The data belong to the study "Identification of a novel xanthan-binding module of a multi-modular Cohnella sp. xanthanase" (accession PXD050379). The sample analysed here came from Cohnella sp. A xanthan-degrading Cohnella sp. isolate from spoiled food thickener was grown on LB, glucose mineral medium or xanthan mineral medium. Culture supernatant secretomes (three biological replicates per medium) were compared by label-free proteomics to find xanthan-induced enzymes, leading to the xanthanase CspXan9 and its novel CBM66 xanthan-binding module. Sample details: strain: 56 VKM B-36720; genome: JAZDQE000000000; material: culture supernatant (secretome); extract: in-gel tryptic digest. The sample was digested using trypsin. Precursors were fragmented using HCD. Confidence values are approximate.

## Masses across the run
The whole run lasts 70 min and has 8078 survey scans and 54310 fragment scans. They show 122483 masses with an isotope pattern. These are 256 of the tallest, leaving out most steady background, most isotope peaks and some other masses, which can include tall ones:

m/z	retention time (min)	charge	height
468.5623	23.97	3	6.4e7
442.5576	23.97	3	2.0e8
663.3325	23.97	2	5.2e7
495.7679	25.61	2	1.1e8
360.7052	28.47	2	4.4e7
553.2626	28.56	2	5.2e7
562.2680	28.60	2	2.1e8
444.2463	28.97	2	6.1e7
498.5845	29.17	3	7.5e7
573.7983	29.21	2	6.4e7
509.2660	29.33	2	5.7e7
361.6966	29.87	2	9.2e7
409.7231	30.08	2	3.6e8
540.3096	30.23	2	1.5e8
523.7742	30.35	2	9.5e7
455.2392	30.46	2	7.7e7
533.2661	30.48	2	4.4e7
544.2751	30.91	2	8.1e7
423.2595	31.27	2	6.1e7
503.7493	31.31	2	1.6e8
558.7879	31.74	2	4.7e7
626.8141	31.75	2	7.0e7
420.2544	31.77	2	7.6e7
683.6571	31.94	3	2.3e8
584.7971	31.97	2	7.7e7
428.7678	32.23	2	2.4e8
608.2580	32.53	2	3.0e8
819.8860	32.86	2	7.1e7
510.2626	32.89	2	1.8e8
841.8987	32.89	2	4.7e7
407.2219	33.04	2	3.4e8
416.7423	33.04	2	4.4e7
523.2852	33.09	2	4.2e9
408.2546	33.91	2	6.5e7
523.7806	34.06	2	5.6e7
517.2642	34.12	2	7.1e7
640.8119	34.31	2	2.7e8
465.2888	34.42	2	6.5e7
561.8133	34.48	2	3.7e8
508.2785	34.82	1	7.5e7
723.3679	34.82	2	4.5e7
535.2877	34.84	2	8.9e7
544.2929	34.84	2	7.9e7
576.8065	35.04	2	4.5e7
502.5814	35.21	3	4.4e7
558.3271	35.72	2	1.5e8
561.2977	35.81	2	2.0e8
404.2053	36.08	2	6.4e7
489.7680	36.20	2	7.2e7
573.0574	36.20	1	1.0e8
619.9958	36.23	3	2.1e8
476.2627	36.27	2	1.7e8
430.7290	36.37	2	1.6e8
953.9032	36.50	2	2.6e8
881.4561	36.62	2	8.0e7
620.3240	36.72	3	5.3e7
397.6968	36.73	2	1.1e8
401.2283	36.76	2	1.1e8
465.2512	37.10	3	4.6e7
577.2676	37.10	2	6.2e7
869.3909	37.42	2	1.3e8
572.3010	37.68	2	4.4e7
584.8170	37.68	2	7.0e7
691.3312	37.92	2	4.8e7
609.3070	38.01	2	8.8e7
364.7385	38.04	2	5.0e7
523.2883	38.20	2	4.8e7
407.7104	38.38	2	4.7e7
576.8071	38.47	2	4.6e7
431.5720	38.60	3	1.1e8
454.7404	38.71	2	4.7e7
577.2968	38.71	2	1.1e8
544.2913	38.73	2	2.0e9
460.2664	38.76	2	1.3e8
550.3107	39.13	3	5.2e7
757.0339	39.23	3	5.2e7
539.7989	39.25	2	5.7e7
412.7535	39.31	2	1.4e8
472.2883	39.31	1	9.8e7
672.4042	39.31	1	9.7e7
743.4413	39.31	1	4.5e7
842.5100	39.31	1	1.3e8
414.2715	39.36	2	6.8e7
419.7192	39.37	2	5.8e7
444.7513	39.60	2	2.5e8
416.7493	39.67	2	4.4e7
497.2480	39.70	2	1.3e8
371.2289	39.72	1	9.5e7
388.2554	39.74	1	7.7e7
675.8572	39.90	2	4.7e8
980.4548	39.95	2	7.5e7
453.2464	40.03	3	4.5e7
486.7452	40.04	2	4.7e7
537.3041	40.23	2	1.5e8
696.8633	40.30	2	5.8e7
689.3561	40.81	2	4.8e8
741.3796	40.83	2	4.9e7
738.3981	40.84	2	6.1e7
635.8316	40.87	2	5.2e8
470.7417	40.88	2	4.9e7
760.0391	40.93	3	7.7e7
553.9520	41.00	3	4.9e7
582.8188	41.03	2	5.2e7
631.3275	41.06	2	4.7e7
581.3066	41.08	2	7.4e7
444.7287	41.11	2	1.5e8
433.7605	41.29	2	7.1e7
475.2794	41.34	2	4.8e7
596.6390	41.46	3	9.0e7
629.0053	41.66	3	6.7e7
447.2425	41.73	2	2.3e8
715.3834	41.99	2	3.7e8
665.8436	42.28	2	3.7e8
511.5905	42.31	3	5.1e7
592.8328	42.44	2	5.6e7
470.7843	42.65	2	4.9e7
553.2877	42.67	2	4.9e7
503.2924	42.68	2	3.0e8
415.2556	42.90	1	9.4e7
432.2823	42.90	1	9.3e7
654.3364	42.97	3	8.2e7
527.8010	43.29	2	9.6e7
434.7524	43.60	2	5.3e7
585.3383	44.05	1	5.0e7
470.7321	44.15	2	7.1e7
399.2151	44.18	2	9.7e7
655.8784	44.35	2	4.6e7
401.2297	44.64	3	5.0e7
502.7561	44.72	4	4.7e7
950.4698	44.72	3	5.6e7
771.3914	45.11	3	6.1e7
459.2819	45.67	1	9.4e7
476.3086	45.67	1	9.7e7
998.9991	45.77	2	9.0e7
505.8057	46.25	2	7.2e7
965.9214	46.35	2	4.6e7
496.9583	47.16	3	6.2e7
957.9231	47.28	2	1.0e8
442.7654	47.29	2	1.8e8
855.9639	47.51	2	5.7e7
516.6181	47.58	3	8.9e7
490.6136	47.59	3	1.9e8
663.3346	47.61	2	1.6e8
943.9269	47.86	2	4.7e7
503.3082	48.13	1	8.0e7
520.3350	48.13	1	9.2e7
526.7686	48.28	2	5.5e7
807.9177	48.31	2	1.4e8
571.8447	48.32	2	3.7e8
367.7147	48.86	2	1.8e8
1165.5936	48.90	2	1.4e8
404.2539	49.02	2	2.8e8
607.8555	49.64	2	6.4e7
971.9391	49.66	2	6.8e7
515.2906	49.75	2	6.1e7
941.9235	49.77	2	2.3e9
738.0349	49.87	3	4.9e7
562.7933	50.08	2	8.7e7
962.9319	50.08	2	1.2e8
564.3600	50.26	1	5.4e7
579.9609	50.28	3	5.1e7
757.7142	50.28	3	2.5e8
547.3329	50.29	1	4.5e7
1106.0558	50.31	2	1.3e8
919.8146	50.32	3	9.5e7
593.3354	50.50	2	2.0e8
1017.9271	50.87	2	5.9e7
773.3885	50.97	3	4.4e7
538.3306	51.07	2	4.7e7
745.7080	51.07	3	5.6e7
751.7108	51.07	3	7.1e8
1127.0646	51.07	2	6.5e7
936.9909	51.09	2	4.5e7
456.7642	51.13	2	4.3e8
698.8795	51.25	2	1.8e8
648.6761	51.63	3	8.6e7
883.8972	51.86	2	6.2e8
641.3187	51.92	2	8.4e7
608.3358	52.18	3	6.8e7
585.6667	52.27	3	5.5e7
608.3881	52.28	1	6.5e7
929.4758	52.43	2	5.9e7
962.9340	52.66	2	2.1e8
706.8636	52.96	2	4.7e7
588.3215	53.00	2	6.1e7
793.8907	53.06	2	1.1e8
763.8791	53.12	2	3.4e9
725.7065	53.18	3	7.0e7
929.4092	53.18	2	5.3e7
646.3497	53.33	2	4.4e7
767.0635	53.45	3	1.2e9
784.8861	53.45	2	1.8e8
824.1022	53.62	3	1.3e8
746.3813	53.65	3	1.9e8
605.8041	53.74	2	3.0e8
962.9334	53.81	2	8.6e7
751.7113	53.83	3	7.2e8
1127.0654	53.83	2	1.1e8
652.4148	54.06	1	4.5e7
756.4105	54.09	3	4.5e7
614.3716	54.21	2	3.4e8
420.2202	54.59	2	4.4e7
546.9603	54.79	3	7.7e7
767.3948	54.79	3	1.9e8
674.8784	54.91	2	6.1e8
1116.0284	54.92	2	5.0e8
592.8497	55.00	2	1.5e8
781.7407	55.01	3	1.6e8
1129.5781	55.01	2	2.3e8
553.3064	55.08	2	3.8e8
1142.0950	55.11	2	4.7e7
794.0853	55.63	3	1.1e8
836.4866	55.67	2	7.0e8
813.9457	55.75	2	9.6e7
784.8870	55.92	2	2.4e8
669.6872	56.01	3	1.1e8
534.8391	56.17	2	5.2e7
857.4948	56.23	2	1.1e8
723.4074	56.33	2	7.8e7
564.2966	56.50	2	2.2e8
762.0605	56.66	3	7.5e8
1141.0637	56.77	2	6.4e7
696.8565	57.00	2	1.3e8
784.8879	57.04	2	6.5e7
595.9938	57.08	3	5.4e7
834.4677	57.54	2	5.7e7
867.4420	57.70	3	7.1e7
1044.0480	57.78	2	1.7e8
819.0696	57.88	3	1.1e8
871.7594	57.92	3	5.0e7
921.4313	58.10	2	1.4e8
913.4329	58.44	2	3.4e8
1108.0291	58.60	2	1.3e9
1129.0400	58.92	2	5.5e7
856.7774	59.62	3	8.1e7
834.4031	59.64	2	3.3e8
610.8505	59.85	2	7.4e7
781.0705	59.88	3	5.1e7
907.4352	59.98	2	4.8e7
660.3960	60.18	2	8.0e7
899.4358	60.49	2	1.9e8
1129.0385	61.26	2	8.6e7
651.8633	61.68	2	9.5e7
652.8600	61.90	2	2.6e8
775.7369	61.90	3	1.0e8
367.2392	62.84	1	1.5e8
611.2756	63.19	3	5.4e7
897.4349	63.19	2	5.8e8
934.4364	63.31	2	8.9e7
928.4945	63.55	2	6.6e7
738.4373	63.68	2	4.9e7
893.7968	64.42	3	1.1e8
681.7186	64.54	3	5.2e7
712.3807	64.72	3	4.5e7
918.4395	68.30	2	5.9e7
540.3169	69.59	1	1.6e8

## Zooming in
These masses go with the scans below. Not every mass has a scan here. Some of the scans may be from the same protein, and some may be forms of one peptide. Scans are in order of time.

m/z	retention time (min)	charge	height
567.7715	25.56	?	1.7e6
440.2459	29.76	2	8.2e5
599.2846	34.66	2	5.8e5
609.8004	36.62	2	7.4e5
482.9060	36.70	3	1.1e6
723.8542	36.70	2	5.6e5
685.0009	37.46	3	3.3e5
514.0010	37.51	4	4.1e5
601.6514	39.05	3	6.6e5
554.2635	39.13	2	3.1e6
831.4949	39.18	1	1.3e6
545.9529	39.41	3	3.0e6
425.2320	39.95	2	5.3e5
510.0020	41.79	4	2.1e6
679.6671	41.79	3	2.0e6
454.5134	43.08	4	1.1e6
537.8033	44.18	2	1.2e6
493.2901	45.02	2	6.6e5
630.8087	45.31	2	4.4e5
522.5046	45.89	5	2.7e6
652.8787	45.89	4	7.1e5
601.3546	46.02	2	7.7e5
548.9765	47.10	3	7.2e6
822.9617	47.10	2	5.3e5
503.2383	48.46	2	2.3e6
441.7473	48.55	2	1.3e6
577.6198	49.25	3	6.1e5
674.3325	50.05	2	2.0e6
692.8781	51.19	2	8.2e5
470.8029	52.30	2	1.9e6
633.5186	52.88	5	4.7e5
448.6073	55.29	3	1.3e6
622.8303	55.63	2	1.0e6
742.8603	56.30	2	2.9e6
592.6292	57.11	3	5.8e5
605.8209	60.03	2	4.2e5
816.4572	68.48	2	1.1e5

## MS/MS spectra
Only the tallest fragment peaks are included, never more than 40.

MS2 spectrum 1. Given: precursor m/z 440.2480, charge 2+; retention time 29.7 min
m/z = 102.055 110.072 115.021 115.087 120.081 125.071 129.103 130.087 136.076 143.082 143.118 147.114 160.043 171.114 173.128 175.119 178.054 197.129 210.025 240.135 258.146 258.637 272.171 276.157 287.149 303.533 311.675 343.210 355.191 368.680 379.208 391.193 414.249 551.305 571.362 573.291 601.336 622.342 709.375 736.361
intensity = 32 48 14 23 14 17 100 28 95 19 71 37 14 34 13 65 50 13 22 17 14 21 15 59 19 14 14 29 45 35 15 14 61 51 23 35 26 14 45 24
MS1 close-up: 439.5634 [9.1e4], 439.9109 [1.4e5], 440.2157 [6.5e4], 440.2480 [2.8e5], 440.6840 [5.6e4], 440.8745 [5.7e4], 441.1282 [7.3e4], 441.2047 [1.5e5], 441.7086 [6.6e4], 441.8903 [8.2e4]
Likeliest peptide: GLSAHAAPR, very high, 99%
Protein: acetate--CoA ligase (acsA, A0ABT6TID4, Cohnella hashimotonis)
Marked peaks: 143.12 (a2); 175.12 (y1); 414.25 (y4); 276.16 (y5++); 551.31 (y5); 110.07 (immonium H); 709.38 (y7); 355.19 (y7++); 171.11 (b2); 343.21 (y3); 115.09 (AA-CO internal); 143.08 (AA internal); 240.14 (b3-H2O); 272.17 (y2); 622.34 (y6); 258.15 (b3); 311.68 (y6++)

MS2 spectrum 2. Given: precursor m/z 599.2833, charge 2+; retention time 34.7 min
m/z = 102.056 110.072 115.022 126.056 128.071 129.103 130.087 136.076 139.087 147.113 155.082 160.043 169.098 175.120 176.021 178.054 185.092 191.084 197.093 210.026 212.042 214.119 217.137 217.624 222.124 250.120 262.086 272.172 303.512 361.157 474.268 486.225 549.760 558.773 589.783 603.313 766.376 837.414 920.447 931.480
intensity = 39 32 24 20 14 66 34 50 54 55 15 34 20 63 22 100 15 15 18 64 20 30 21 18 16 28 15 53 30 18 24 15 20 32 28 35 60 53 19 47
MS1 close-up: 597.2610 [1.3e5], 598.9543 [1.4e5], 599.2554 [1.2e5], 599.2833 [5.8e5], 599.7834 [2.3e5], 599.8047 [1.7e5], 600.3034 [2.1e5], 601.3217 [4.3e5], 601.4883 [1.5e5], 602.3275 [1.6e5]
Likeliest peptide: VNM[Oxidation]AYEAIDR, very high, 99%
Protein: acetate--CoA ligase (acsA, A0ABT6TID4, Cohnella hashimotonis)
Marked peaks: 175.12 (y1); 766.38 (y6); 837.41 (y7); 136.08 (immonium Y); 102.06 (immonium E); 603.31 (y5); 214.12 (b2); 474.27 (y4); 920.45 (y8-CH4SO); 361.16 (b3); 197.09 (b2-NH3)

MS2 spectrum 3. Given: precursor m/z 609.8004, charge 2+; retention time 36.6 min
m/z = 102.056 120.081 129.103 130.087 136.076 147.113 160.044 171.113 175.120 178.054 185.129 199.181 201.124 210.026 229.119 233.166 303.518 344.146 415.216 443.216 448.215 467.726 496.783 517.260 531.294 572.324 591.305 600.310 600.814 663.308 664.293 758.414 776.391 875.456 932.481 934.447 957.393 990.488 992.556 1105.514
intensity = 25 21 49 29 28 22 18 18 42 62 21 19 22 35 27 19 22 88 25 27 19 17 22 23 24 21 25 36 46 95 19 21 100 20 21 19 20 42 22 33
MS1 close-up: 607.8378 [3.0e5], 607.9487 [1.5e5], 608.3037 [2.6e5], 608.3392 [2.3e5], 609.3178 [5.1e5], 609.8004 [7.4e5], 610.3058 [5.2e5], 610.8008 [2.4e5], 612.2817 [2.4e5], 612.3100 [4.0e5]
Likeliest peptide: IDDVINTSGER, high, 90%
Protein: acetate--CoA ligase (acsA, A0ABT6TID4, Cohnella hashimotonis)
Marked peaks: 776.39 (y7); 663.31 (y6); 344.15 (b3); 175.12 (y1); 990.49 (y9); 1105.51 (y10); 443.22 (b4); 229.12 (b2); 102.06 (immonium E); 201.12 (a2); 875.46 (y8); 448.22 (y4)

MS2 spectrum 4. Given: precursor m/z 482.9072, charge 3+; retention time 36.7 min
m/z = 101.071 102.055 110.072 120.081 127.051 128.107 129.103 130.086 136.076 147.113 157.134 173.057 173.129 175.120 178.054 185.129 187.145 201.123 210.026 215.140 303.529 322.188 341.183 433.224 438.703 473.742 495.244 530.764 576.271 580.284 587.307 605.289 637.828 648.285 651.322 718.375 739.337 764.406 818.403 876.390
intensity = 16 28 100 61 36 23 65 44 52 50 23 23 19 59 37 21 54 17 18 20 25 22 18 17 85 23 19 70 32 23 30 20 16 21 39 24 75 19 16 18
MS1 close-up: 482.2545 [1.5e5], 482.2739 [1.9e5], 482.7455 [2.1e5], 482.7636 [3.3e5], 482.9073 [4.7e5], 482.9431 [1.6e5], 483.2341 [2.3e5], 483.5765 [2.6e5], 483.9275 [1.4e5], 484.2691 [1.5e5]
Likeliest peptide: GDTIALHYSDAQR, very high, 99%
Protein: acetate--CoA ligase (acsA, A0ABT6TID4, Cohnella hashimotonis)
Marked peaks: 110.07 (immonium H); 438.70 (y7++); 739.34 (y6); 530.76 (y9++); 175.12 (y1); 187.15 (TI-CO internal); 136.08 (immonium Y); 576.27 (y5); 587.31 (y10++); 173.06 (b2); 157.13 (IA-CO internal); 322.19 (ALH internal); 185.13 (IA internal); 215.14 (TI internal); 495.24 (y8++); 876.39 (y7); 101.07 (immonium Q); 637.83 (y11++)

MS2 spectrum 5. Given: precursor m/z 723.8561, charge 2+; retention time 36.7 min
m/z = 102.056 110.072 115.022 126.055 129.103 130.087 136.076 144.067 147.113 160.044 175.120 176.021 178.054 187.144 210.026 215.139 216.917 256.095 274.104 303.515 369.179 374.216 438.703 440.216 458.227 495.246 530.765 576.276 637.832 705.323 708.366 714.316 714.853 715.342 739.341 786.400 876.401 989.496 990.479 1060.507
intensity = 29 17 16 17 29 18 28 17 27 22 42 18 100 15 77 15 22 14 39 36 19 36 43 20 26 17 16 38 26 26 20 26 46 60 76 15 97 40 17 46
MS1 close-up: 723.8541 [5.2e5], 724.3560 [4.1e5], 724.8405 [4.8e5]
The same neutral mass as scan 4, at another charge and at about the same time. Recurring here: that scan's y1, y5, y6, y7, y7++, y8++, y9++ and y11++.
Likeliest peptide: GDTIALHYSDAQR, very high, 99%
Protein: acetate--CoA ligase (acsA, A0ABT6TID4, Cohnella hashimotonis)
Marked peaks: 876.40 (y7); 739.34 (y6); 715.34 (prec-NH3++); 714.85 (prec-H2O++); 438.70 (y7++); 175.12 (y1); 274.10 (b3); 576.28 (y5); 374.22 (y3); 136.08 (immonium Y); 637.83 (y11++); 458.23 (b5); 708.37 (b7); 440.22 (b5-H2O); 369.18 (b4-H2O); 495.25 (y8++); 110.07 (immonium H); 530.77 (y9++); 187.14 (TI-CO internal); 215.14 (TI internal); 256.10 (b3-H2O)

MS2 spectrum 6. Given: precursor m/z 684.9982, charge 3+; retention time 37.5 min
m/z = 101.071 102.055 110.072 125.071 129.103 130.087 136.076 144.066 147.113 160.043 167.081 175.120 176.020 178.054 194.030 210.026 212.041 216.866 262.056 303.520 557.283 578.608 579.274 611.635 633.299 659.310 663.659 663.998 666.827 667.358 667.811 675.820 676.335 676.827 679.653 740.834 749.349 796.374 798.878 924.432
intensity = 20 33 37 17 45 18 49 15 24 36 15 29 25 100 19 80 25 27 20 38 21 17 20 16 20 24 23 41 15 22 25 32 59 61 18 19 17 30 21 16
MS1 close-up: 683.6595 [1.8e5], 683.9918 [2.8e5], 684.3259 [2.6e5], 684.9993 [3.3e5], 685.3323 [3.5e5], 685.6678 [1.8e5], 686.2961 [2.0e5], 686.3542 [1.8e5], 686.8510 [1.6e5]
Likeliest peptide: GVYHVQNAM[Oxidation]IQHYYTGR, high, 90%
Protein: acetate--CoA ligase (acsA, A0ABT6TID4, Cohnella hashimotonis)
Marked peaks: 136.08 (immonium Y); 129.10 (a2); 664.00 (prec-CH4SO+++ isotope); 110.07 (immonium H); 796.37 (y6); 175.12 (y1); 659.31 (y5); 663.66 (prec-CH4SO+++); 798.88 (y13++); 101.07 (immonium Q); 740.83 (y12-NH3++); 578.61 (y14+++); 749.35 (y12++); 924.43 (y7)

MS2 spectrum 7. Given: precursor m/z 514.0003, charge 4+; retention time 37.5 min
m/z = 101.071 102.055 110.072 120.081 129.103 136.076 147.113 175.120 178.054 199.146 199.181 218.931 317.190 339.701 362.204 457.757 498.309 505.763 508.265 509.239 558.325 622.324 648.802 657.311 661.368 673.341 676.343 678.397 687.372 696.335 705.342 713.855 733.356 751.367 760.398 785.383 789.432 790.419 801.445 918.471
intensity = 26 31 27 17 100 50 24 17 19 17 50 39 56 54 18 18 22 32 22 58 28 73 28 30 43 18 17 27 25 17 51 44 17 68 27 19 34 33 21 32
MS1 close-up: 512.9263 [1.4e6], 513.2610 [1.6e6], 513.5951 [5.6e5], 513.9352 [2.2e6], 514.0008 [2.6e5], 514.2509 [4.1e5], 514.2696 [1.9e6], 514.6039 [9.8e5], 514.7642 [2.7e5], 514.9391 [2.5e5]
Likeliest peptide: GVYHVQNAM[Oxidation]IQHYYTGR, low, 60% or another sequence or form, low, 40%
Protein: acetate--CoA ligase (acsA, A0ABT6TID4, Cohnella hashimotonis), if the peptide is right
Marked peaks: 129.10 (a2); 136.08 (immonium Y); 110.07 (immonium H); 101.07 (immonium Q); 175.12 (y1)

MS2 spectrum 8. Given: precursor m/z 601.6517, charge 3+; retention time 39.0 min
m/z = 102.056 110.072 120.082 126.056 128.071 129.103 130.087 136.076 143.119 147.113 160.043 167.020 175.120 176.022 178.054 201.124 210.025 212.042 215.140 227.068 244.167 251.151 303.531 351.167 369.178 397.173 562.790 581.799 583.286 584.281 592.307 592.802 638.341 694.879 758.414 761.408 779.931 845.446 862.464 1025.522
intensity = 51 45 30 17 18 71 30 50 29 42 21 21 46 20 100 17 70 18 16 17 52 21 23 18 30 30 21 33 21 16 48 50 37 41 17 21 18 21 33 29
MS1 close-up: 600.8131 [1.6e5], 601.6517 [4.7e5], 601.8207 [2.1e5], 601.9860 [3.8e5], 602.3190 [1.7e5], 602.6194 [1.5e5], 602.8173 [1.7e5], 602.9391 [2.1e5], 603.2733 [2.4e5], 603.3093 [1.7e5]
Likeliest peptide: EDGLILHYTSGSTGKPK, very high, 99%
Protein: acetate--CoA ligase (acsA, A0ABT6TID4, Cohnella hashimotonis)
Marked peaks: 129.10 (y1-H2O); 244.17 (y2); 102.06 (a1); 136.08 (immonium Y); 110.07 (immonium H); 147.11 (y1); 694.88 (y13++); 638.34 (y12++); 862.46 (y9); 581.80 (y11++); 130.09 (y1-NH3); 397.17 (b4-H2O); 1025.52 (y10); 761.41 (y8); 251.15 (LH internal); 845.45 (y9-NH3); 779.93 (y15++); 227.07 (b2-H2O)

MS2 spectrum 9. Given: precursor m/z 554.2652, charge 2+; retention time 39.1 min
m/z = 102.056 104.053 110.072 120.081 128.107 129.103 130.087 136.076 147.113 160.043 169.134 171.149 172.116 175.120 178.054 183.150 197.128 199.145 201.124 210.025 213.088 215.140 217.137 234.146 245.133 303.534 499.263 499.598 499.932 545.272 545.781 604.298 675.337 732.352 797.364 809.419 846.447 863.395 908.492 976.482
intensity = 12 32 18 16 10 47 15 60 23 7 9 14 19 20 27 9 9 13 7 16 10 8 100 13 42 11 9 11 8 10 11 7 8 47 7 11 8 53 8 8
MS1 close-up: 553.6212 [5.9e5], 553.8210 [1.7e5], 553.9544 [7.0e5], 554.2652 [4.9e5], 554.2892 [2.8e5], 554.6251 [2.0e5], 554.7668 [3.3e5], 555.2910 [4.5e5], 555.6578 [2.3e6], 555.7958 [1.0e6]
Likeliest peptide: MLMGAGDDAVK, very high, 99%
Protein: a variant or close relative of acetate--CoA ligase (acsA, A0ABT6TID4, Cohnella hashimotonis)
Marked peaks: 217.14 (a2); 863.40 (y9); 732.35 (y8); 129.10 (y1-H2O); 245.13 (b2); 104.05 (immonium M); 147.11 (y1); 130.09 (y1-NH3); 675.34 (y7); 976.48 (y10); 604.30 (y6)

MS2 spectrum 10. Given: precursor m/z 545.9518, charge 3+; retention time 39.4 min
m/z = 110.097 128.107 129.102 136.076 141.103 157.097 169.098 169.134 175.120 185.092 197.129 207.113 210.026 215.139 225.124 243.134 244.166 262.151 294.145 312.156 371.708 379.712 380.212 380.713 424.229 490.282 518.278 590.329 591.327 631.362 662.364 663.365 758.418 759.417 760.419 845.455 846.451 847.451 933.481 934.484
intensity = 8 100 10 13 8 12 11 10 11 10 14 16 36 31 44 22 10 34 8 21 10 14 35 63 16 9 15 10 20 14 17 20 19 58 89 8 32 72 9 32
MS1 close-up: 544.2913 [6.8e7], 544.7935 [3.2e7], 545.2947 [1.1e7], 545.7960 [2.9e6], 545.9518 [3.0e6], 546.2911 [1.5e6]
Likeliest peptide: SPTQVDYTIQMKPK, low, 60% or another sequence or form, low, 40%
Protein: Efflux RND transporter permease subunit (KB449_16010, A0ABT6TIV0, Cohnella hashimotonis), if the peptide is right
Marked peaks: 631.36 (y5); 136.08 (immonium Y); 157.10 (a2); 129.10 (y1-H2O); 185.09 (b2); 244.17 (y2)

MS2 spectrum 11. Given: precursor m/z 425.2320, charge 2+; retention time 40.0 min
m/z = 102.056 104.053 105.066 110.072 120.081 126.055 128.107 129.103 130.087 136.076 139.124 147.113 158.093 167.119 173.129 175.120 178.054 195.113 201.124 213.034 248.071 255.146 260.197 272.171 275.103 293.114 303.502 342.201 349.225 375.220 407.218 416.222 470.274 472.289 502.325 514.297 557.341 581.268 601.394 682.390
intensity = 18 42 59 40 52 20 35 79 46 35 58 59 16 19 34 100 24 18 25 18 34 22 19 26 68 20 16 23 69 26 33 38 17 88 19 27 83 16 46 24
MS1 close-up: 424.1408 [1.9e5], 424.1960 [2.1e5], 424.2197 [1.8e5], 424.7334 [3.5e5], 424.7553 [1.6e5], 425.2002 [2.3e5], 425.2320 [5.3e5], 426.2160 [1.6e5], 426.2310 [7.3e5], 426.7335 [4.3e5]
Likeliest peptide: SC[Carbamidomethyl]VELLK isolated at M+1, very high, 98%
Protein: DUF1861 family protein (KB449_24390, A0ABT6TMN4, Cohnella hashimotonis)
Marked peaks: 129.10 (y1-H2O); 147.11 (y1); 601.39 (y5); 130.09 (y1-NH3); 416.22 (prec-NH3++); 248.07 (b2); 260.20 (y2); 502.33 (y4); 102.06 (immonium E)

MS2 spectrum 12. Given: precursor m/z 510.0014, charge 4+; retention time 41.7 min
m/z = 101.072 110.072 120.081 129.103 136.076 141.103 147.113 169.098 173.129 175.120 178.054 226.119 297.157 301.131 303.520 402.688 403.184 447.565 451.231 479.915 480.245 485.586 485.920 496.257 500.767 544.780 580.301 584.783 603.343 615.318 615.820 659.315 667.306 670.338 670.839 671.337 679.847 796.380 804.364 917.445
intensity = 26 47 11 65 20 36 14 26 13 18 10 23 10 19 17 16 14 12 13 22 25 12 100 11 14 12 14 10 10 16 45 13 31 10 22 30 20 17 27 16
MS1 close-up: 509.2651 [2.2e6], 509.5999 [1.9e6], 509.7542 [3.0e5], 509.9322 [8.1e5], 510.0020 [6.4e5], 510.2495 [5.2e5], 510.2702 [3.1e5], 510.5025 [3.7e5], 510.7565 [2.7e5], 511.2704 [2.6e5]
Against scan 6, this peptide measures about 16.00 Da lighter. The peaks in common include scan 6's y1, y5 and y6.
Likeliest peptide: GVYHVQNAMIQHYYTGR, high, 90%
Protein: acetate--CoA ligase (acsA, A0ABT6TID4, Cohnella hashimotonis)
Marked peaks: 129.10 (a2); 110.07 (immonium H); 101.07 (immonium Q); 136.08 (immonium Y); 175.12 (y1); 796.38 (y6); 659.32 (y5); 496.26 (y4); 584.78 (y9++)
Likely also present: APQAAAVIHTDFER, charge 3, m/z 509.27; its peaks: 169.10 (b2); 297.16 (b3); 451.23 (y3); 667.31 (y5); 804.36 (y6); 917.45 (y7)

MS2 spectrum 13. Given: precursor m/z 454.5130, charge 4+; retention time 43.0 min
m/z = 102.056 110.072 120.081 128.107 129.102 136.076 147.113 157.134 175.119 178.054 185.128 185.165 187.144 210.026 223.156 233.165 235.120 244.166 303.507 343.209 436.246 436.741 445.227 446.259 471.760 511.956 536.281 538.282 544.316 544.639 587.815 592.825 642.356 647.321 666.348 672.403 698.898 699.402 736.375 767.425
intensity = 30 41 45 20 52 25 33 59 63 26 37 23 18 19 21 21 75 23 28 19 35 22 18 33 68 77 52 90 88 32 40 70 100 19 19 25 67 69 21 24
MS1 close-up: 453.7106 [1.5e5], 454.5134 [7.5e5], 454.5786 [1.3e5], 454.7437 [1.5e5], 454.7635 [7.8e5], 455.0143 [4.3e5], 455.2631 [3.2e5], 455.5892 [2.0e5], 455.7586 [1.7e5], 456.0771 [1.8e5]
Likeliest peptide: IAPHIVLEASGGIRPER, very high, 99%
Protein: nicotinate-nucleotide diphosphorylase (carboxylating) (nadC, A0ABT6TT29, Cohnella hashimotonis)
Marked peaks: 642.36 (y12++); 511.96 (y14+++); 235.12 (PH internal); 592.83 (y11++); 699.40 (b14-NH3++); 471.76 (y9++); 698.90 (y13++); 175.12 (y1); 157.13 (a2); 536.28 (y10++); 110.07 (immonium H); 185.13 (b2); 436.25 (y8++); 102.06 (immonium E); 767.43 (y14++)

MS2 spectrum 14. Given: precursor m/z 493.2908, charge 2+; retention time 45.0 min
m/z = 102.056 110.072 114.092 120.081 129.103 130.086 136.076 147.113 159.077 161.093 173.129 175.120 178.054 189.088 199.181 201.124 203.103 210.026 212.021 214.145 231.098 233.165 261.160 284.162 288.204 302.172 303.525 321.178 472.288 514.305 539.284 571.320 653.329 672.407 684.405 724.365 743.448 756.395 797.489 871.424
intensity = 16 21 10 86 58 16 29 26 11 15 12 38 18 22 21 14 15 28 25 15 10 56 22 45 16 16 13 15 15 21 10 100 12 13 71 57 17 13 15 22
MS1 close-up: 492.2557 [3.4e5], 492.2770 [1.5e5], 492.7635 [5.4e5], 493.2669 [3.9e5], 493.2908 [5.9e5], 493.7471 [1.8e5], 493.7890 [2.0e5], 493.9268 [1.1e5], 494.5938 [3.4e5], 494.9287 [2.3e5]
Likeliest peptide: TSIIGPELR, very high, 99%
Protein: dTDP-4-dehydrorhamnose reductase (KB449_05490, A0ABT6TC38, Cohnella hashimotonis)
Marked peaks: 571.32 (y5); 684.41 (y6); 284.16 (b3-H2O); 175.12 (y1); 189.09 (b2); 514.31 (y4); 288.20 (y2); 302.17 (b3); 102.06 (immonium E); 797.49 (y7); 161.09 (a2)

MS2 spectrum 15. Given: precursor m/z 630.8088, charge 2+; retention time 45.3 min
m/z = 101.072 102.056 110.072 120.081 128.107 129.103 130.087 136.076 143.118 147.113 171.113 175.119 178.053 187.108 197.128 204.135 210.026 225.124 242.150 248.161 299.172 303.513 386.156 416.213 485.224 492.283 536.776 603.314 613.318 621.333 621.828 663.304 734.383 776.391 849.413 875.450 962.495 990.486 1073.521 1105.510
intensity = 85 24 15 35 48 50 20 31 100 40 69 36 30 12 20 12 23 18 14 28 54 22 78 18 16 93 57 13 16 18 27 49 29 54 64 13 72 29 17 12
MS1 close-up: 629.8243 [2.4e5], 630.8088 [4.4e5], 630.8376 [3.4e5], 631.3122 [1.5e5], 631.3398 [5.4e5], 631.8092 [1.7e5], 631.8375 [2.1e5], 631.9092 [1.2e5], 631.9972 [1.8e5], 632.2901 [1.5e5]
Compared with scan 3, this peptide measures about 42.02 Da heavier. The peaks in common include that scan's y1, y6, y7, y8, y9 and y10. Shifted by that mass: that scan's b3 to 386.16, b4 to 485.22.
Likeliest peptide: [Acetyl]-IDDVINTSGER, high, 90%
Protein: acetate--CoA ligase (acsA, A0ABT6TID4, Cohnella hashimotonis)
Marked peaks: 386.16 (b3); 776.39 (y7); 663.30 (y6); 128.11 (a1); 175.12 (y1); 990.49 (y9); 102.06 (immonium E); 416.21 (INTS internal); 485.22 (b4); 875.45 (y8); 1105.51 (y10)

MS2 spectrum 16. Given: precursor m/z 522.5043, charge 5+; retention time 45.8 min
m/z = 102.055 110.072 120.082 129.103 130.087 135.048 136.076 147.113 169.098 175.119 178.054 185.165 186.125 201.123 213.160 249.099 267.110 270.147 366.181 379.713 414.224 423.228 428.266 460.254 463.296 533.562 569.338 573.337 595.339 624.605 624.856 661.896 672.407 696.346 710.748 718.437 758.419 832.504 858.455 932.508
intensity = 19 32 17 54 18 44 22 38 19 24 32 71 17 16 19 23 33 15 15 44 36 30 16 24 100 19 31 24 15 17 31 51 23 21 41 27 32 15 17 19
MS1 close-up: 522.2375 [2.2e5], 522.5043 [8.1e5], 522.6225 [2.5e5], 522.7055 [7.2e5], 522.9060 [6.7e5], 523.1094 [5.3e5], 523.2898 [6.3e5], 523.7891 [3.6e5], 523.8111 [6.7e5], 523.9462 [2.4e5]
Likeliest peptide: LVEHPAVAEAGVIGKPDPLRGEIIK, high, 90%
Protein: acetate--CoA ligase (acsA, A0ABT6TID4, Cohnella hashimotonis)
Marked peaks: 463.30 (y8++); 185.17 (a2); 129.10 (y1-H2O); 661.90 (y12++); 710.75 (y21+++); 147.11 (y1); 110.07 (immonium H); 569.34 (y10++); 423.23 (PDPL internal); 718.44 (y13++); 102.06 (immonium E); 213.16 (b2); 130.09 (y1-NH3); 366.18 (VEH internal)

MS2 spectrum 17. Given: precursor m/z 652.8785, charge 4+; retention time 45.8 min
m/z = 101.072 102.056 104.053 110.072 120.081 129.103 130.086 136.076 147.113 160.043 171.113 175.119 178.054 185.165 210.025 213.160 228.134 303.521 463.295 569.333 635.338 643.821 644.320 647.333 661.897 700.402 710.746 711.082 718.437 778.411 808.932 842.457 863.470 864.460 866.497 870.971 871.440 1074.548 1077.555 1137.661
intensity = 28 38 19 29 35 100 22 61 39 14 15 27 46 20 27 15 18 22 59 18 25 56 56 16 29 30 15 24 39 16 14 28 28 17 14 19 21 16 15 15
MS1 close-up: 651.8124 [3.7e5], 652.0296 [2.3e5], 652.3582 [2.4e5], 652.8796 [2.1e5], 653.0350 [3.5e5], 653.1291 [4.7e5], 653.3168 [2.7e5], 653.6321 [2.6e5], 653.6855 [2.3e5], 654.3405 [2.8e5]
Same neutral mass as scan 16, in a different charge state and at about the same time. The peaks in common include that scan's b2, y1, y8++, y10++, y12++, y13++ and y21+++.
Likeliest peptide: LVEHPAVAEAGVIGKPDPLRGEIIK, high, 90%
Protein: acetate--CoA ligase (acsA, A0ABT6TID4, Cohnella hashimotonis)
Marked peaks: 129.10 (y1-H2O); 463.30 (y8++); 718.44 (y13++); 147.11 (y1); 102.06 (immonium E); 661.90 (y12++); 110.07 (immonium H); 842.46 (b17++); 711.08 (y21+++ isotope); 130.09 (y1-NH3); 185.17 (a2); 569.33 (y10++); 228.13 (AGV internal); 1074.55 (b11); 710.75 (y21+++); 213.16 (b2); 1137.66 (y10)

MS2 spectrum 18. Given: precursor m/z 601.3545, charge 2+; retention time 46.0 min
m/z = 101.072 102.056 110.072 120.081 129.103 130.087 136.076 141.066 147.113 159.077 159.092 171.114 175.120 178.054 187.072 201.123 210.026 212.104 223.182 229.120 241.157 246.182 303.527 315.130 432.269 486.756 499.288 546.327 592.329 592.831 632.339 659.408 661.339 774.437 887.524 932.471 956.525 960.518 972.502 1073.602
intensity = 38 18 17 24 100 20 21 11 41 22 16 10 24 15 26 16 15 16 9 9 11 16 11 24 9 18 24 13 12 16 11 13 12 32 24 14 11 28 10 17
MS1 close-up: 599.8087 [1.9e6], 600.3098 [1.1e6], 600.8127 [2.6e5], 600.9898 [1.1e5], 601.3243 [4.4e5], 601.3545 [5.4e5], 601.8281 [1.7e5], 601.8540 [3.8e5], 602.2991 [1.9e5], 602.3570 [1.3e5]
Likeliest peptide: KLSQIAEWVK, very high, 99%
Protein: Efflux RND transporter permease subunit (KB449_16010, A0ABT6TIV0, Cohnella hashimotonis)
Marked peaks: 129.10 (y1-H2O); 147.11 (y1); 101.07 (immonium Q); 960.52 (y8); 130.09 (y1-NH3); 102.06 (immonium E); 1073.60 (y9); 159.09 (immonium W); 246.18 (y2); 956.53 (b8); 632.34 (y5)

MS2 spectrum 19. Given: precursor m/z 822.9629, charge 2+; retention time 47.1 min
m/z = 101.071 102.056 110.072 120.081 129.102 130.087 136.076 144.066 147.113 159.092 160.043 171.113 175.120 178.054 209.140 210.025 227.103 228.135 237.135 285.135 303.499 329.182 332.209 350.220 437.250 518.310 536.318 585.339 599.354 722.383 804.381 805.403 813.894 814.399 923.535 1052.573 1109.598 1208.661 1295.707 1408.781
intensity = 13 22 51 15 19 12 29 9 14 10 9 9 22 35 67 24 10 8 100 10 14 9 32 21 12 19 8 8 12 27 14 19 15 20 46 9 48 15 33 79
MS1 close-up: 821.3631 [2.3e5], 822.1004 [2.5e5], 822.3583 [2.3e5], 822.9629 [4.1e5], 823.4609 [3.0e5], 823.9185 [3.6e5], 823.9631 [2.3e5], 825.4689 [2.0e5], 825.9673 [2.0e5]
Likeliest peptide: HVLSVGEPLNPEVVR, very high, 99%
Protein: acetate--CoA ligase (acsA, A0ABT6TID4, Cohnella hashimotonis)
Marked peaks: 237.14 (b2); 1408.78 (y13); 209.14 (a2); 110.07 (immonium H); 1109.60 (y10); 923.54 (y8); 1295.71 (y12); 332.21 (b3-H2O); 722.38 (b7); 175.12 (y1); 102.06 (immonium E); 350.22 (b3); 518.31 (b5-H2O); 1208.66 (y11); 599.35 (y5); 437.25 (b4); 227.10 (EP internal); 1052.57 (y9); 228.14 (LN internal); 536.32 (b5)

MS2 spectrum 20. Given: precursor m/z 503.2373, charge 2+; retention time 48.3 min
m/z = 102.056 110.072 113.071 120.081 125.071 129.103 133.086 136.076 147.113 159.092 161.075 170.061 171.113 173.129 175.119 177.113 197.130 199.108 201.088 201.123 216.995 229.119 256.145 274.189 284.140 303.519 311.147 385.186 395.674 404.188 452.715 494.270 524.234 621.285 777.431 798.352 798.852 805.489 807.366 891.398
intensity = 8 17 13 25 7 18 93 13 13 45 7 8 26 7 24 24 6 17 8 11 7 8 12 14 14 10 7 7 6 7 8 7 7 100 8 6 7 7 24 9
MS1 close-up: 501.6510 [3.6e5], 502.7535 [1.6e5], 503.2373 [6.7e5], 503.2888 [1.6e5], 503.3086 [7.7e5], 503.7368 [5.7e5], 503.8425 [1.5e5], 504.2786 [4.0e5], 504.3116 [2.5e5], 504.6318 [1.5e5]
Likeliest peptide: TPWPSMMR, very high, 99%
Protein: acetate--CoA ligase (acsA, A0ABT6TID4, Cohnella hashimotonis)
Marked peaks: 621.29 (y5); 159.09 (immonium W); 171.11 (a2); 175.12 (y1); 807.37 (y6); 199.11 (b2); 284.14 (PW internal); 256.15 (PW-CO internal); 452.72 (y7++); 311.15 (y5++); 385.19 (b3); 524.23 (y4); 404.19 (y6++); 395.67 (y6-NH3++)

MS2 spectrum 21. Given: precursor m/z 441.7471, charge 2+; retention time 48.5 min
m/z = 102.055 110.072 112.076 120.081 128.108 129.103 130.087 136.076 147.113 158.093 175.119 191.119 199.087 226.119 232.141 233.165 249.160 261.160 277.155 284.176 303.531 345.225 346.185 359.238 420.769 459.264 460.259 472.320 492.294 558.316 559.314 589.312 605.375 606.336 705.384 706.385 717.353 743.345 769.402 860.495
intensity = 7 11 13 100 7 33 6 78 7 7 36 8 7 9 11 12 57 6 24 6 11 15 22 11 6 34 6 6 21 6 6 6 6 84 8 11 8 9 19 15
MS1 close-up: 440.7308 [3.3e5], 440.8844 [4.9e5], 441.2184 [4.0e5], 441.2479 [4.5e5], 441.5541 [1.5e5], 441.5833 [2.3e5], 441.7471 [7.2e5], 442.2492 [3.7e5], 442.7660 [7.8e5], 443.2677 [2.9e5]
Likeliest peptide: LYFAGVGR, high, 85% or another sequence or form, very low, 15%
Protein: DUF1861 family protein (KB449_24390, A0ABT6TMN4, Cohnella hashimotonis)
Marked peaks: 120.08 (immonium F); 606.34 (y6); 136.08 (immonium Y); 249.16 (a2); 175.12 (y1); 459.26 (y5); 277.16 (b2); 769.40 (y7); 232.14 (y2); 158.09 (y1-NH3); 589.31 (y6-NH3)

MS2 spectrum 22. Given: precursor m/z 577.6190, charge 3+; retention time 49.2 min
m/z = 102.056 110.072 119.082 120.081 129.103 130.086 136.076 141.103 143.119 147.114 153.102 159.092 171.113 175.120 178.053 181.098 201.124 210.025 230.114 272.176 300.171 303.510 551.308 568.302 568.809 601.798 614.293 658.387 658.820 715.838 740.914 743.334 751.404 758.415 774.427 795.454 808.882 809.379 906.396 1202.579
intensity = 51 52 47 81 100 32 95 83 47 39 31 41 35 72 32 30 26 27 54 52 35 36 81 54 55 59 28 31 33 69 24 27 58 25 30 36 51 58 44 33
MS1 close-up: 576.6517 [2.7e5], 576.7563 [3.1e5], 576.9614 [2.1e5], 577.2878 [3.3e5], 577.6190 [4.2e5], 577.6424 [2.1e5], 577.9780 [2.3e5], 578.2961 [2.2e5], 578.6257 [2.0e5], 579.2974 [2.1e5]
Likeliest peptide: IWNNPAKYEEYFR isolated at M+1, very high, 99%
Protein: acetate--CoA ligase (acsA, A0ABT6TID4, Cohnella hashimotonis)
Marked peaks: 136.08 (immonium Y); 120.08 (immonium F); 175.12 (y1); 715.84 (y11++); 601.80 (y9++); 809.38 (y12++ isotope); 272.18 (a2); 808.88 (y12++); 102.06 (immonium E); 906.40 (y6); 159.09 (immonium W); 300.17 (b2); 658.82 (y10++); 1202.58 (y9); 614.29 (y4); 743.33 (y5)

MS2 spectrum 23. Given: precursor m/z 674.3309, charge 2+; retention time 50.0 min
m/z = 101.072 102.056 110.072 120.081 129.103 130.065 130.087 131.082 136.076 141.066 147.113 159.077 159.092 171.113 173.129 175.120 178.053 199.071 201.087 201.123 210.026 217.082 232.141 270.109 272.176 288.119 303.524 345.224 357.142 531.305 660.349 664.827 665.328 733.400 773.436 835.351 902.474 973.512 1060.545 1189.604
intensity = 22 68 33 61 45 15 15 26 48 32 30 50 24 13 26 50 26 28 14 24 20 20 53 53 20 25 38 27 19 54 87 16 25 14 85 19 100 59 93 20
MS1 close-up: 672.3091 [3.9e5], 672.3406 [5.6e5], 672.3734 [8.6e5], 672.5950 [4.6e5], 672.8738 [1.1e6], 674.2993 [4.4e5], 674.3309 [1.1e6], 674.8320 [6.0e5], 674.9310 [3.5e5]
Likeliest peptide: ASESAEIEWLGR, very high, 99%
Protein: acetate--CoA ligase (acsA, A0ABT6TID4, Cohnella hashimotonis)
Marked peaks: 902.47 (y7); 1060.55 (y9); 660.35 (y5); 773.44 (y6); 102.06 (immonium E); 973.51 (y8); 531.31 (y4); 270.11 (b3-H2O); 232.14 (y2); 159.08 (b2); 175.12 (y1); 141.07 (b2-H2O); 199.07 (SE-H2O internal); 345.22 (y3); 131.08 (a2); 665.33 (prec-H2O++); 288.12 (b3); 159.09 (immonium W); 217.08 (SE internal); 357.14 (b4-H2O); 201.09 (AE internal); 171.11 (LG internal)

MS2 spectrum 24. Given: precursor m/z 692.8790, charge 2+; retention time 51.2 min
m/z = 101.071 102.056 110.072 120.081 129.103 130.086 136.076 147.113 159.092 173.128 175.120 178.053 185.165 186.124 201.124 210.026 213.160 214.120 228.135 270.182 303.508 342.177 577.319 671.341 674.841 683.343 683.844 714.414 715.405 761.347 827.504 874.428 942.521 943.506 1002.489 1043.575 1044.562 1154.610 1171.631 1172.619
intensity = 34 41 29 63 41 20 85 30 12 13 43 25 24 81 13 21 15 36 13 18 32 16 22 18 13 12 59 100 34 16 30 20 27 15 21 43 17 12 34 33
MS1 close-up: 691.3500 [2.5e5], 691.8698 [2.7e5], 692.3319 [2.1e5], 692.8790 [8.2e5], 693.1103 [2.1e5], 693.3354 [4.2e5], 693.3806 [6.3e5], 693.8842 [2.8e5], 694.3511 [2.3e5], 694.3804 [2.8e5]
Likeliest peptide: NVQTDIPESILR, very high, 99%
Protein: LCP family protein (KB449_21860, A0ABT6TL75, Cohnella hashimotonis)
Marked peaks: 714.41 (y6); 186.12 (a2); 1043.58 (y9); 175.12 (y1); 102.06 (immonium E); 214.12 (b2); 101.07 (immonium Q); 1171.63 (y10); 827.50 (y7); 942.52 (y8); 577.32 (y10-H2O++); 671.34 (b6); 342.18 (b3); 1154.61 (y10-NH3)

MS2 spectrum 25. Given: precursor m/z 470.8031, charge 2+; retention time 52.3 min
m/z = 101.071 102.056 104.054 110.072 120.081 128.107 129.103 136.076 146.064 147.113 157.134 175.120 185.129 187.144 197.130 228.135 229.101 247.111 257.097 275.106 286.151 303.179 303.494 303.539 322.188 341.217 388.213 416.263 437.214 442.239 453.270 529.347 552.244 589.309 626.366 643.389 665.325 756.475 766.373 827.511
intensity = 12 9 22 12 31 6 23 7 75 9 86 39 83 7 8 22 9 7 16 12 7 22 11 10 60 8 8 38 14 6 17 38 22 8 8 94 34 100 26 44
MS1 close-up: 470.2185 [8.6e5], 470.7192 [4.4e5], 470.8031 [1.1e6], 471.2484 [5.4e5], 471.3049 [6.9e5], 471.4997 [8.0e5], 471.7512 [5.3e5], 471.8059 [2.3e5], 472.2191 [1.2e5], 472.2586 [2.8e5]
Likeliest peptide: LALNLLQR, very high, 99%
Protein: nicotinate-nucleotide diphosphorylase (carboxylating) (nadC, A0ABT6TT29, Cohnella hashimotonis)
Marked peaks: 756.48 (y6); 643.39 (y5); 157.13 (a2); 185.13 (b2); 827.51 (y7); 175.12 (y1); 529.35 (y4); 416.26 (y3); 303.18 (y2); 228.14 (LN internal); 101.07 (immonium Q); 626.37 (y5-NH3); 341.22 (LNL internal); 286.15 (y2-NH3)

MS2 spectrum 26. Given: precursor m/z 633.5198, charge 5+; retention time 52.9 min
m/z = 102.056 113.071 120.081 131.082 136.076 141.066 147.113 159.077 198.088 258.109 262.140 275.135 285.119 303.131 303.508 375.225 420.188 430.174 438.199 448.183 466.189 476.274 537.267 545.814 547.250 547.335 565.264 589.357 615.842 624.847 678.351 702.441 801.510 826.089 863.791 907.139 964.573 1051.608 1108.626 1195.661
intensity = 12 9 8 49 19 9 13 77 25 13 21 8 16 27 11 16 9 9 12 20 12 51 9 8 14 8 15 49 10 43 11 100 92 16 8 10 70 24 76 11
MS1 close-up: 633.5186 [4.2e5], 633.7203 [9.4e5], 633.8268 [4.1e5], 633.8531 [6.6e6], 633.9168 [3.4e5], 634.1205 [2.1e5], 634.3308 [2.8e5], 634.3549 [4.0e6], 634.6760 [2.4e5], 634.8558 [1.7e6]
Likeliest peptide: unidentified

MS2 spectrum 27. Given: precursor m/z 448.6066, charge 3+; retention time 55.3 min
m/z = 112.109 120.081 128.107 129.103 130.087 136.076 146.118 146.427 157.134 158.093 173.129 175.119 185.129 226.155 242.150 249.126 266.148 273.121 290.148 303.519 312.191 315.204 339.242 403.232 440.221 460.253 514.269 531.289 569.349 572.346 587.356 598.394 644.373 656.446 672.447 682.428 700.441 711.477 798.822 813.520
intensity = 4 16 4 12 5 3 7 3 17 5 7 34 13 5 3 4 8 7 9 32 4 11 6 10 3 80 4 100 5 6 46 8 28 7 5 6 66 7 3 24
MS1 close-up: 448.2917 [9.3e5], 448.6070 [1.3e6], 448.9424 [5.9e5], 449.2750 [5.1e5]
Likeliest peptide: no confident match

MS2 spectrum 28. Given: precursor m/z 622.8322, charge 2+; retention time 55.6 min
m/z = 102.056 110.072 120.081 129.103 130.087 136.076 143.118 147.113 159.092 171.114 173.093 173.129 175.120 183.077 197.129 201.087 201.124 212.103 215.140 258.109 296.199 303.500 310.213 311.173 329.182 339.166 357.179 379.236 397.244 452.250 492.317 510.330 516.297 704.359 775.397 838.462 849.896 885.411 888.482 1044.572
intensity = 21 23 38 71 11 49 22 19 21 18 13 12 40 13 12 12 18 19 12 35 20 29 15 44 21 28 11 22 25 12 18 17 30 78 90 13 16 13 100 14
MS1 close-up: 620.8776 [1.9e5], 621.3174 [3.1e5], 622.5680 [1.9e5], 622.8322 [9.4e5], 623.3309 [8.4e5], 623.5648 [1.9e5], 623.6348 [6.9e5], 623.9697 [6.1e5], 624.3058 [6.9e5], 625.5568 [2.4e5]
Likeliest peptide: EAGVLAGMPLMR, very high, 99%
Protein: nicotinate-nucleotide diphosphorylase (carboxylating) (nadC, A0ABT6TT29, Cohnella hashimotonis)
Marked peaks: 888.48 (y8); 775.40 (y7); 704.36 (y6); 175.12 (y1); 258.11 (b3); 516.30 (y4); 339.17 (b4-H2O); 102.06 (a1); 329.18 (a4); 1044.57 (y10); 183.08 (b2-H2O); 173.09 (a2); 201.09 (b2); 452.25 (b5-H2O); 357.18 (b4)

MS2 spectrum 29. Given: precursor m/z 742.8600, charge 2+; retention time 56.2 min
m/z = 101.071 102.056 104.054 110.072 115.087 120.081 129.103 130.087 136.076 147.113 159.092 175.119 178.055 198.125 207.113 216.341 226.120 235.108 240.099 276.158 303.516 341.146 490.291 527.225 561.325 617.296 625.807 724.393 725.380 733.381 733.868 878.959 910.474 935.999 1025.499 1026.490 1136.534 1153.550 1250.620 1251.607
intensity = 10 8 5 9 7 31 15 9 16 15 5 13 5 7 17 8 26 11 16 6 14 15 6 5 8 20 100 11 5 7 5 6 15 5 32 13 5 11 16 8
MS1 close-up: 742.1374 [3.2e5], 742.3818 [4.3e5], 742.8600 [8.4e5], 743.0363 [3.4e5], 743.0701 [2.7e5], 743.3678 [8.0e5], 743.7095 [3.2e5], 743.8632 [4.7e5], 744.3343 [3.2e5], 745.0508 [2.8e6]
Likeliest peptide: FSPQDWYATLEK, very high, 99%
Protein: acetate--CoA ligase (acsA, A0ABT6TID4, Cohnella hashimotonis)
Marked peaks: 625.81 (y10++); 1025.50 (y8); 120.08 (immonium F); 226.12 (PQ internal); 617.30 (y10-NH3++); 207.11 (a2); 1250.62 (y10); 136.08 (immonium Y); 147.11 (y1); 341.15 (PQD internal); 129.10 (y1-H2O); 910.47 (y7); 1153.55 (y9); 235.11 (b2); 724.39 (y6); 101.07 (immonium Q); 130.09 (y1-NH3); 102.06 (immonium E); 561.33 (y5); 198.13 (PQ-CO internal); 276.16 (y2); 490.29 (y4); 159.09 (immonium W); 1136.53 (y9-NH3); 527.23 (PQDW internal); 733.87 (prec-H2O++)

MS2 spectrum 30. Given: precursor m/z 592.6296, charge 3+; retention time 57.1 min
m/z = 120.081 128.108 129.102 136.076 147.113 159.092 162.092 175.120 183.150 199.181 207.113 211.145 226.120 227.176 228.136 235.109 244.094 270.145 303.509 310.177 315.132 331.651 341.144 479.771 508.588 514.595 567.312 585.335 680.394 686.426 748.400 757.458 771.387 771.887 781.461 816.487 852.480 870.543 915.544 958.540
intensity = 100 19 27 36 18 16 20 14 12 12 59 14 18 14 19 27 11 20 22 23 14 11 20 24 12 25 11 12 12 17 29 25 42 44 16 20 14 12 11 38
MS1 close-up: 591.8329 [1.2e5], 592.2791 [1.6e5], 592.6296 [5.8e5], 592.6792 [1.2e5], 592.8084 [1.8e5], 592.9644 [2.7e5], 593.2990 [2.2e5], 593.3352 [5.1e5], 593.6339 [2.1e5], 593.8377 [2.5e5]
Against scan 29, the neutral mass is about 291.16 Da heavier. Shared peaks include scan 29's b2 and y1. Shifted by that mass, divided by the ion's charge: that scan's y2 to 567.31 (y4 here), y4 to 781.46 (y6 here), y5 to 852.48 (y7 here), y10++ to 771.39 (y12++ here).
Likeliest peptide: FSPQDWYATLEKYK, very high, 99%
Protein: acetate--CoA ligase (acsA, A0ABT6TID4, Cohnella hashimotonis)
Marked peaks: 120.08 (immonium F); 207.11 (a2); 771.89 (y12++ isotope); 771.39 (y12++); 136.08 (immonium Y); 129.10 (y1-H2O); 235.11 (b2); 514.60 (y12+++); 310.18 (y2); 341.14 (PQD internal); 226.12 (PQ internal); 147.11 (y1); 781.46 (y6); 159.09 (immonium W); 852.48 (y7); 680.39 (y5); 244.09 (QD internal); 567.31 (y4)

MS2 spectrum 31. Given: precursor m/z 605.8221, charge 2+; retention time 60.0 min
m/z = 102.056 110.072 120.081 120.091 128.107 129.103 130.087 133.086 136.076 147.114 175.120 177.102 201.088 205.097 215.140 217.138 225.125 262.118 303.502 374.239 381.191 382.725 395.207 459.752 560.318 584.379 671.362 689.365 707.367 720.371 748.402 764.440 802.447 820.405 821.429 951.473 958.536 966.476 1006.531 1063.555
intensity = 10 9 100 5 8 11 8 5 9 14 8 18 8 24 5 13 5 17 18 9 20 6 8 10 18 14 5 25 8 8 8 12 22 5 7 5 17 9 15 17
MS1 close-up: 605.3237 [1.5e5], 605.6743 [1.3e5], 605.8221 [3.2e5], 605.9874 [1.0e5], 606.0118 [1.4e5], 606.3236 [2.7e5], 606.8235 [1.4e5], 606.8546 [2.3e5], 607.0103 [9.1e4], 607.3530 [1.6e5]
Likeliest peptide: FGGFLEWNLK, very high, 99%
Protein: Efflux RND transporter permease subunit (KB449_16010, A0ABT6TIV0, Cohnella hashimotonis)
Marked peaks: 120.08 (immonium F); 689.37 (y5); 205.10 (b2); 802.45 (y6); 177.10 (a2); 560.32 (y4); 1063.56 (y9); 262.12 (b3); 1006.53 (y8); 147.11 (y1); 129.10 (y1-H2O); 102.06 (immonium E); 374.24 (y3); 130.09 (y1-NH3)

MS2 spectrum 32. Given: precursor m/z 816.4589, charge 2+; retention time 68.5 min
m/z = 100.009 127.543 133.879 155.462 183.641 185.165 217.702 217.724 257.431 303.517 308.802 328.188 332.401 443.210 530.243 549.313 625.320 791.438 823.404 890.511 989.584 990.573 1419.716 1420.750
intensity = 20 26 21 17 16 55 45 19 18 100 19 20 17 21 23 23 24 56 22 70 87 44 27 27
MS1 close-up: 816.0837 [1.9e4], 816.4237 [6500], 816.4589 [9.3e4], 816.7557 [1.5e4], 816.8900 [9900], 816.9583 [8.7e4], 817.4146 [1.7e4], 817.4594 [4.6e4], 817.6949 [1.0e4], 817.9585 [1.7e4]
Likeliest peptide: LVDDSIVVIENIFR, high, 95%
Protein: Efflux RND transporter permease subunit (KB449_16010, A0ABT6TIV0, Cohnella hashimotonis)
Marked peaks: 989.58 (y8); 890.51 (y7); 791.44 (y6); 185.17 (a2); 625.32 (b6-H2O); 549.31 (y4); 530.24 (b5); 443.21 (b4); 328.19 (b3)

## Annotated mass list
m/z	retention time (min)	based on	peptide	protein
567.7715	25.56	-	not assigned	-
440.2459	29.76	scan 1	GLSAHAAPR	acsA
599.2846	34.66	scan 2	VNM[Oxidation]AYEAIDR	acsA
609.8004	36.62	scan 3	IDDVINTSGER	acsA
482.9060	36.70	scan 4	GDTIALHYSDAQR	acsA
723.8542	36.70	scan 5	GDTIALHYSDAQR	acsA
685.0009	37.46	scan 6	GVYHVQNAM[Oxidation]IQHYYTGR	acsA
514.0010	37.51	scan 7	GVYHVQNAM[Oxidation]IQHYYTGR (uncertain)	acsA, if the peptide is right
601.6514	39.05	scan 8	EDGLILHYTSGSTGKPK	acsA
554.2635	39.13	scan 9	MLMGAGDDAVK	a variant or close relative of acsA
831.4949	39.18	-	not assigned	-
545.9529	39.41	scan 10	SPTQVDYTIQMKPK (uncertain)	Efflux RND transporter permease subunit (A0ABT6TIV0), if the peptide is right
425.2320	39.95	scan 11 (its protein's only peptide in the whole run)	SC[Carbamidomethyl]VELLK isolated at M+1	DUF1861 family protein (A0ABT6TMN4) (rests on one peptide)
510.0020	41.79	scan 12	GVYHVQNAMIQHYYTGR	acsA
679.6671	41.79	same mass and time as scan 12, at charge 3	GVYHVQNAMIQHYYTGR	acsA
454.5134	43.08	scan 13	IAPHIVLEASGGIRPER	nadC
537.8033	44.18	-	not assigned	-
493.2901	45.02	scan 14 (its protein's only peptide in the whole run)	TSIIGPELR	dTDP-4-dehydrorhamnose reductase (A0ABT6TC38) (rests on one peptide)
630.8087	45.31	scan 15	[Acetyl]-IDDVINTSGER	acsA
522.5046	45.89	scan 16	LVEHPAVAEAGVIGKPDPLRGEIIK	acsA
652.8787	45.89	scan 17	LVEHPAVAEAGVIGKPDPLRGEIIK	acsA
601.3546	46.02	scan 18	KLSQIAEWVK	Efflux RND transporter permease subunit (A0ABT6TIV0)
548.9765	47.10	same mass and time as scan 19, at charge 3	HVLSVGEPLNPEVVR	acsA
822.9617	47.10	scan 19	HVLSVGEPLNPEVVR	acsA
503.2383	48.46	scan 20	TPWPSMMR	acsA
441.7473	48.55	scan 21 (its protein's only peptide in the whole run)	LYFAGVGR	DUF1861 family protein (A0ABT6TMN4) (rests on one peptide)
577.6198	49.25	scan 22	IWNNPAKYEEYFR isolated at M+1	acsA
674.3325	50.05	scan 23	ASESAEIEWLGR	acsA
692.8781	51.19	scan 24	NVQTDIPESILR	LCP family protein (A0ABT6TL75)
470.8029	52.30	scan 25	LALNLLQR	nadC
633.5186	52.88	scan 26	not assigned	-
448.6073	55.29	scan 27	not assigned	-
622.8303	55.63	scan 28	EAGVLAGMPLMR	nadC
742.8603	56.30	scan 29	FSPQDWYATLEK	acsA
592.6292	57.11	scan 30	FSPQDWYATLEKYK	acsA
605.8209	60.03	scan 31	FGGFLEWNLK	Efflux RND transporter permease subunit (A0ABT6TIV0)
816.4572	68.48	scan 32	LVDDSIVVIENIFR	Efflux RND transporter permease subunit (A0ABT6TIV0)

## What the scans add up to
- Scans 1, 2, 3, 4, 5, 6, 8, 9, 12, 15, 16, 17, 19, 20, 22, 23, 29 and 30: 14 peptides of acetate--CoA ligase (acsA, A0ABT6TID4, Cohnella hashimotonis) or of its close relatives. Scan 7 may belong here too.
- Scans 11 and 21: 2 peptides of DUF1861 family protein (KB449_24390, A0ABT6TMN4, Cohnella hashimotonis). These scans cover residues 11-17 and 31-38 of its 315 residues.
- Scans 13, 25 and 28: 3 peptides of nicotinate-nucleotide diphosphorylase (carboxylating) (nadC, A0ABT6TT29, Cohnella hashimotonis). These scans cover residues 55-66, 110-117 and 244-260 of its 299 residues.
- Scans 18, 31 and 32: 3 peptides of Efflux RND transporter permease subunit (KB449_16010, A0ABT6TIV0, Cohnella hashimotonis). These scans cover residues 391-404, 496-505 and 754-763 of its 1001 residues. Scan 10 may belong here too.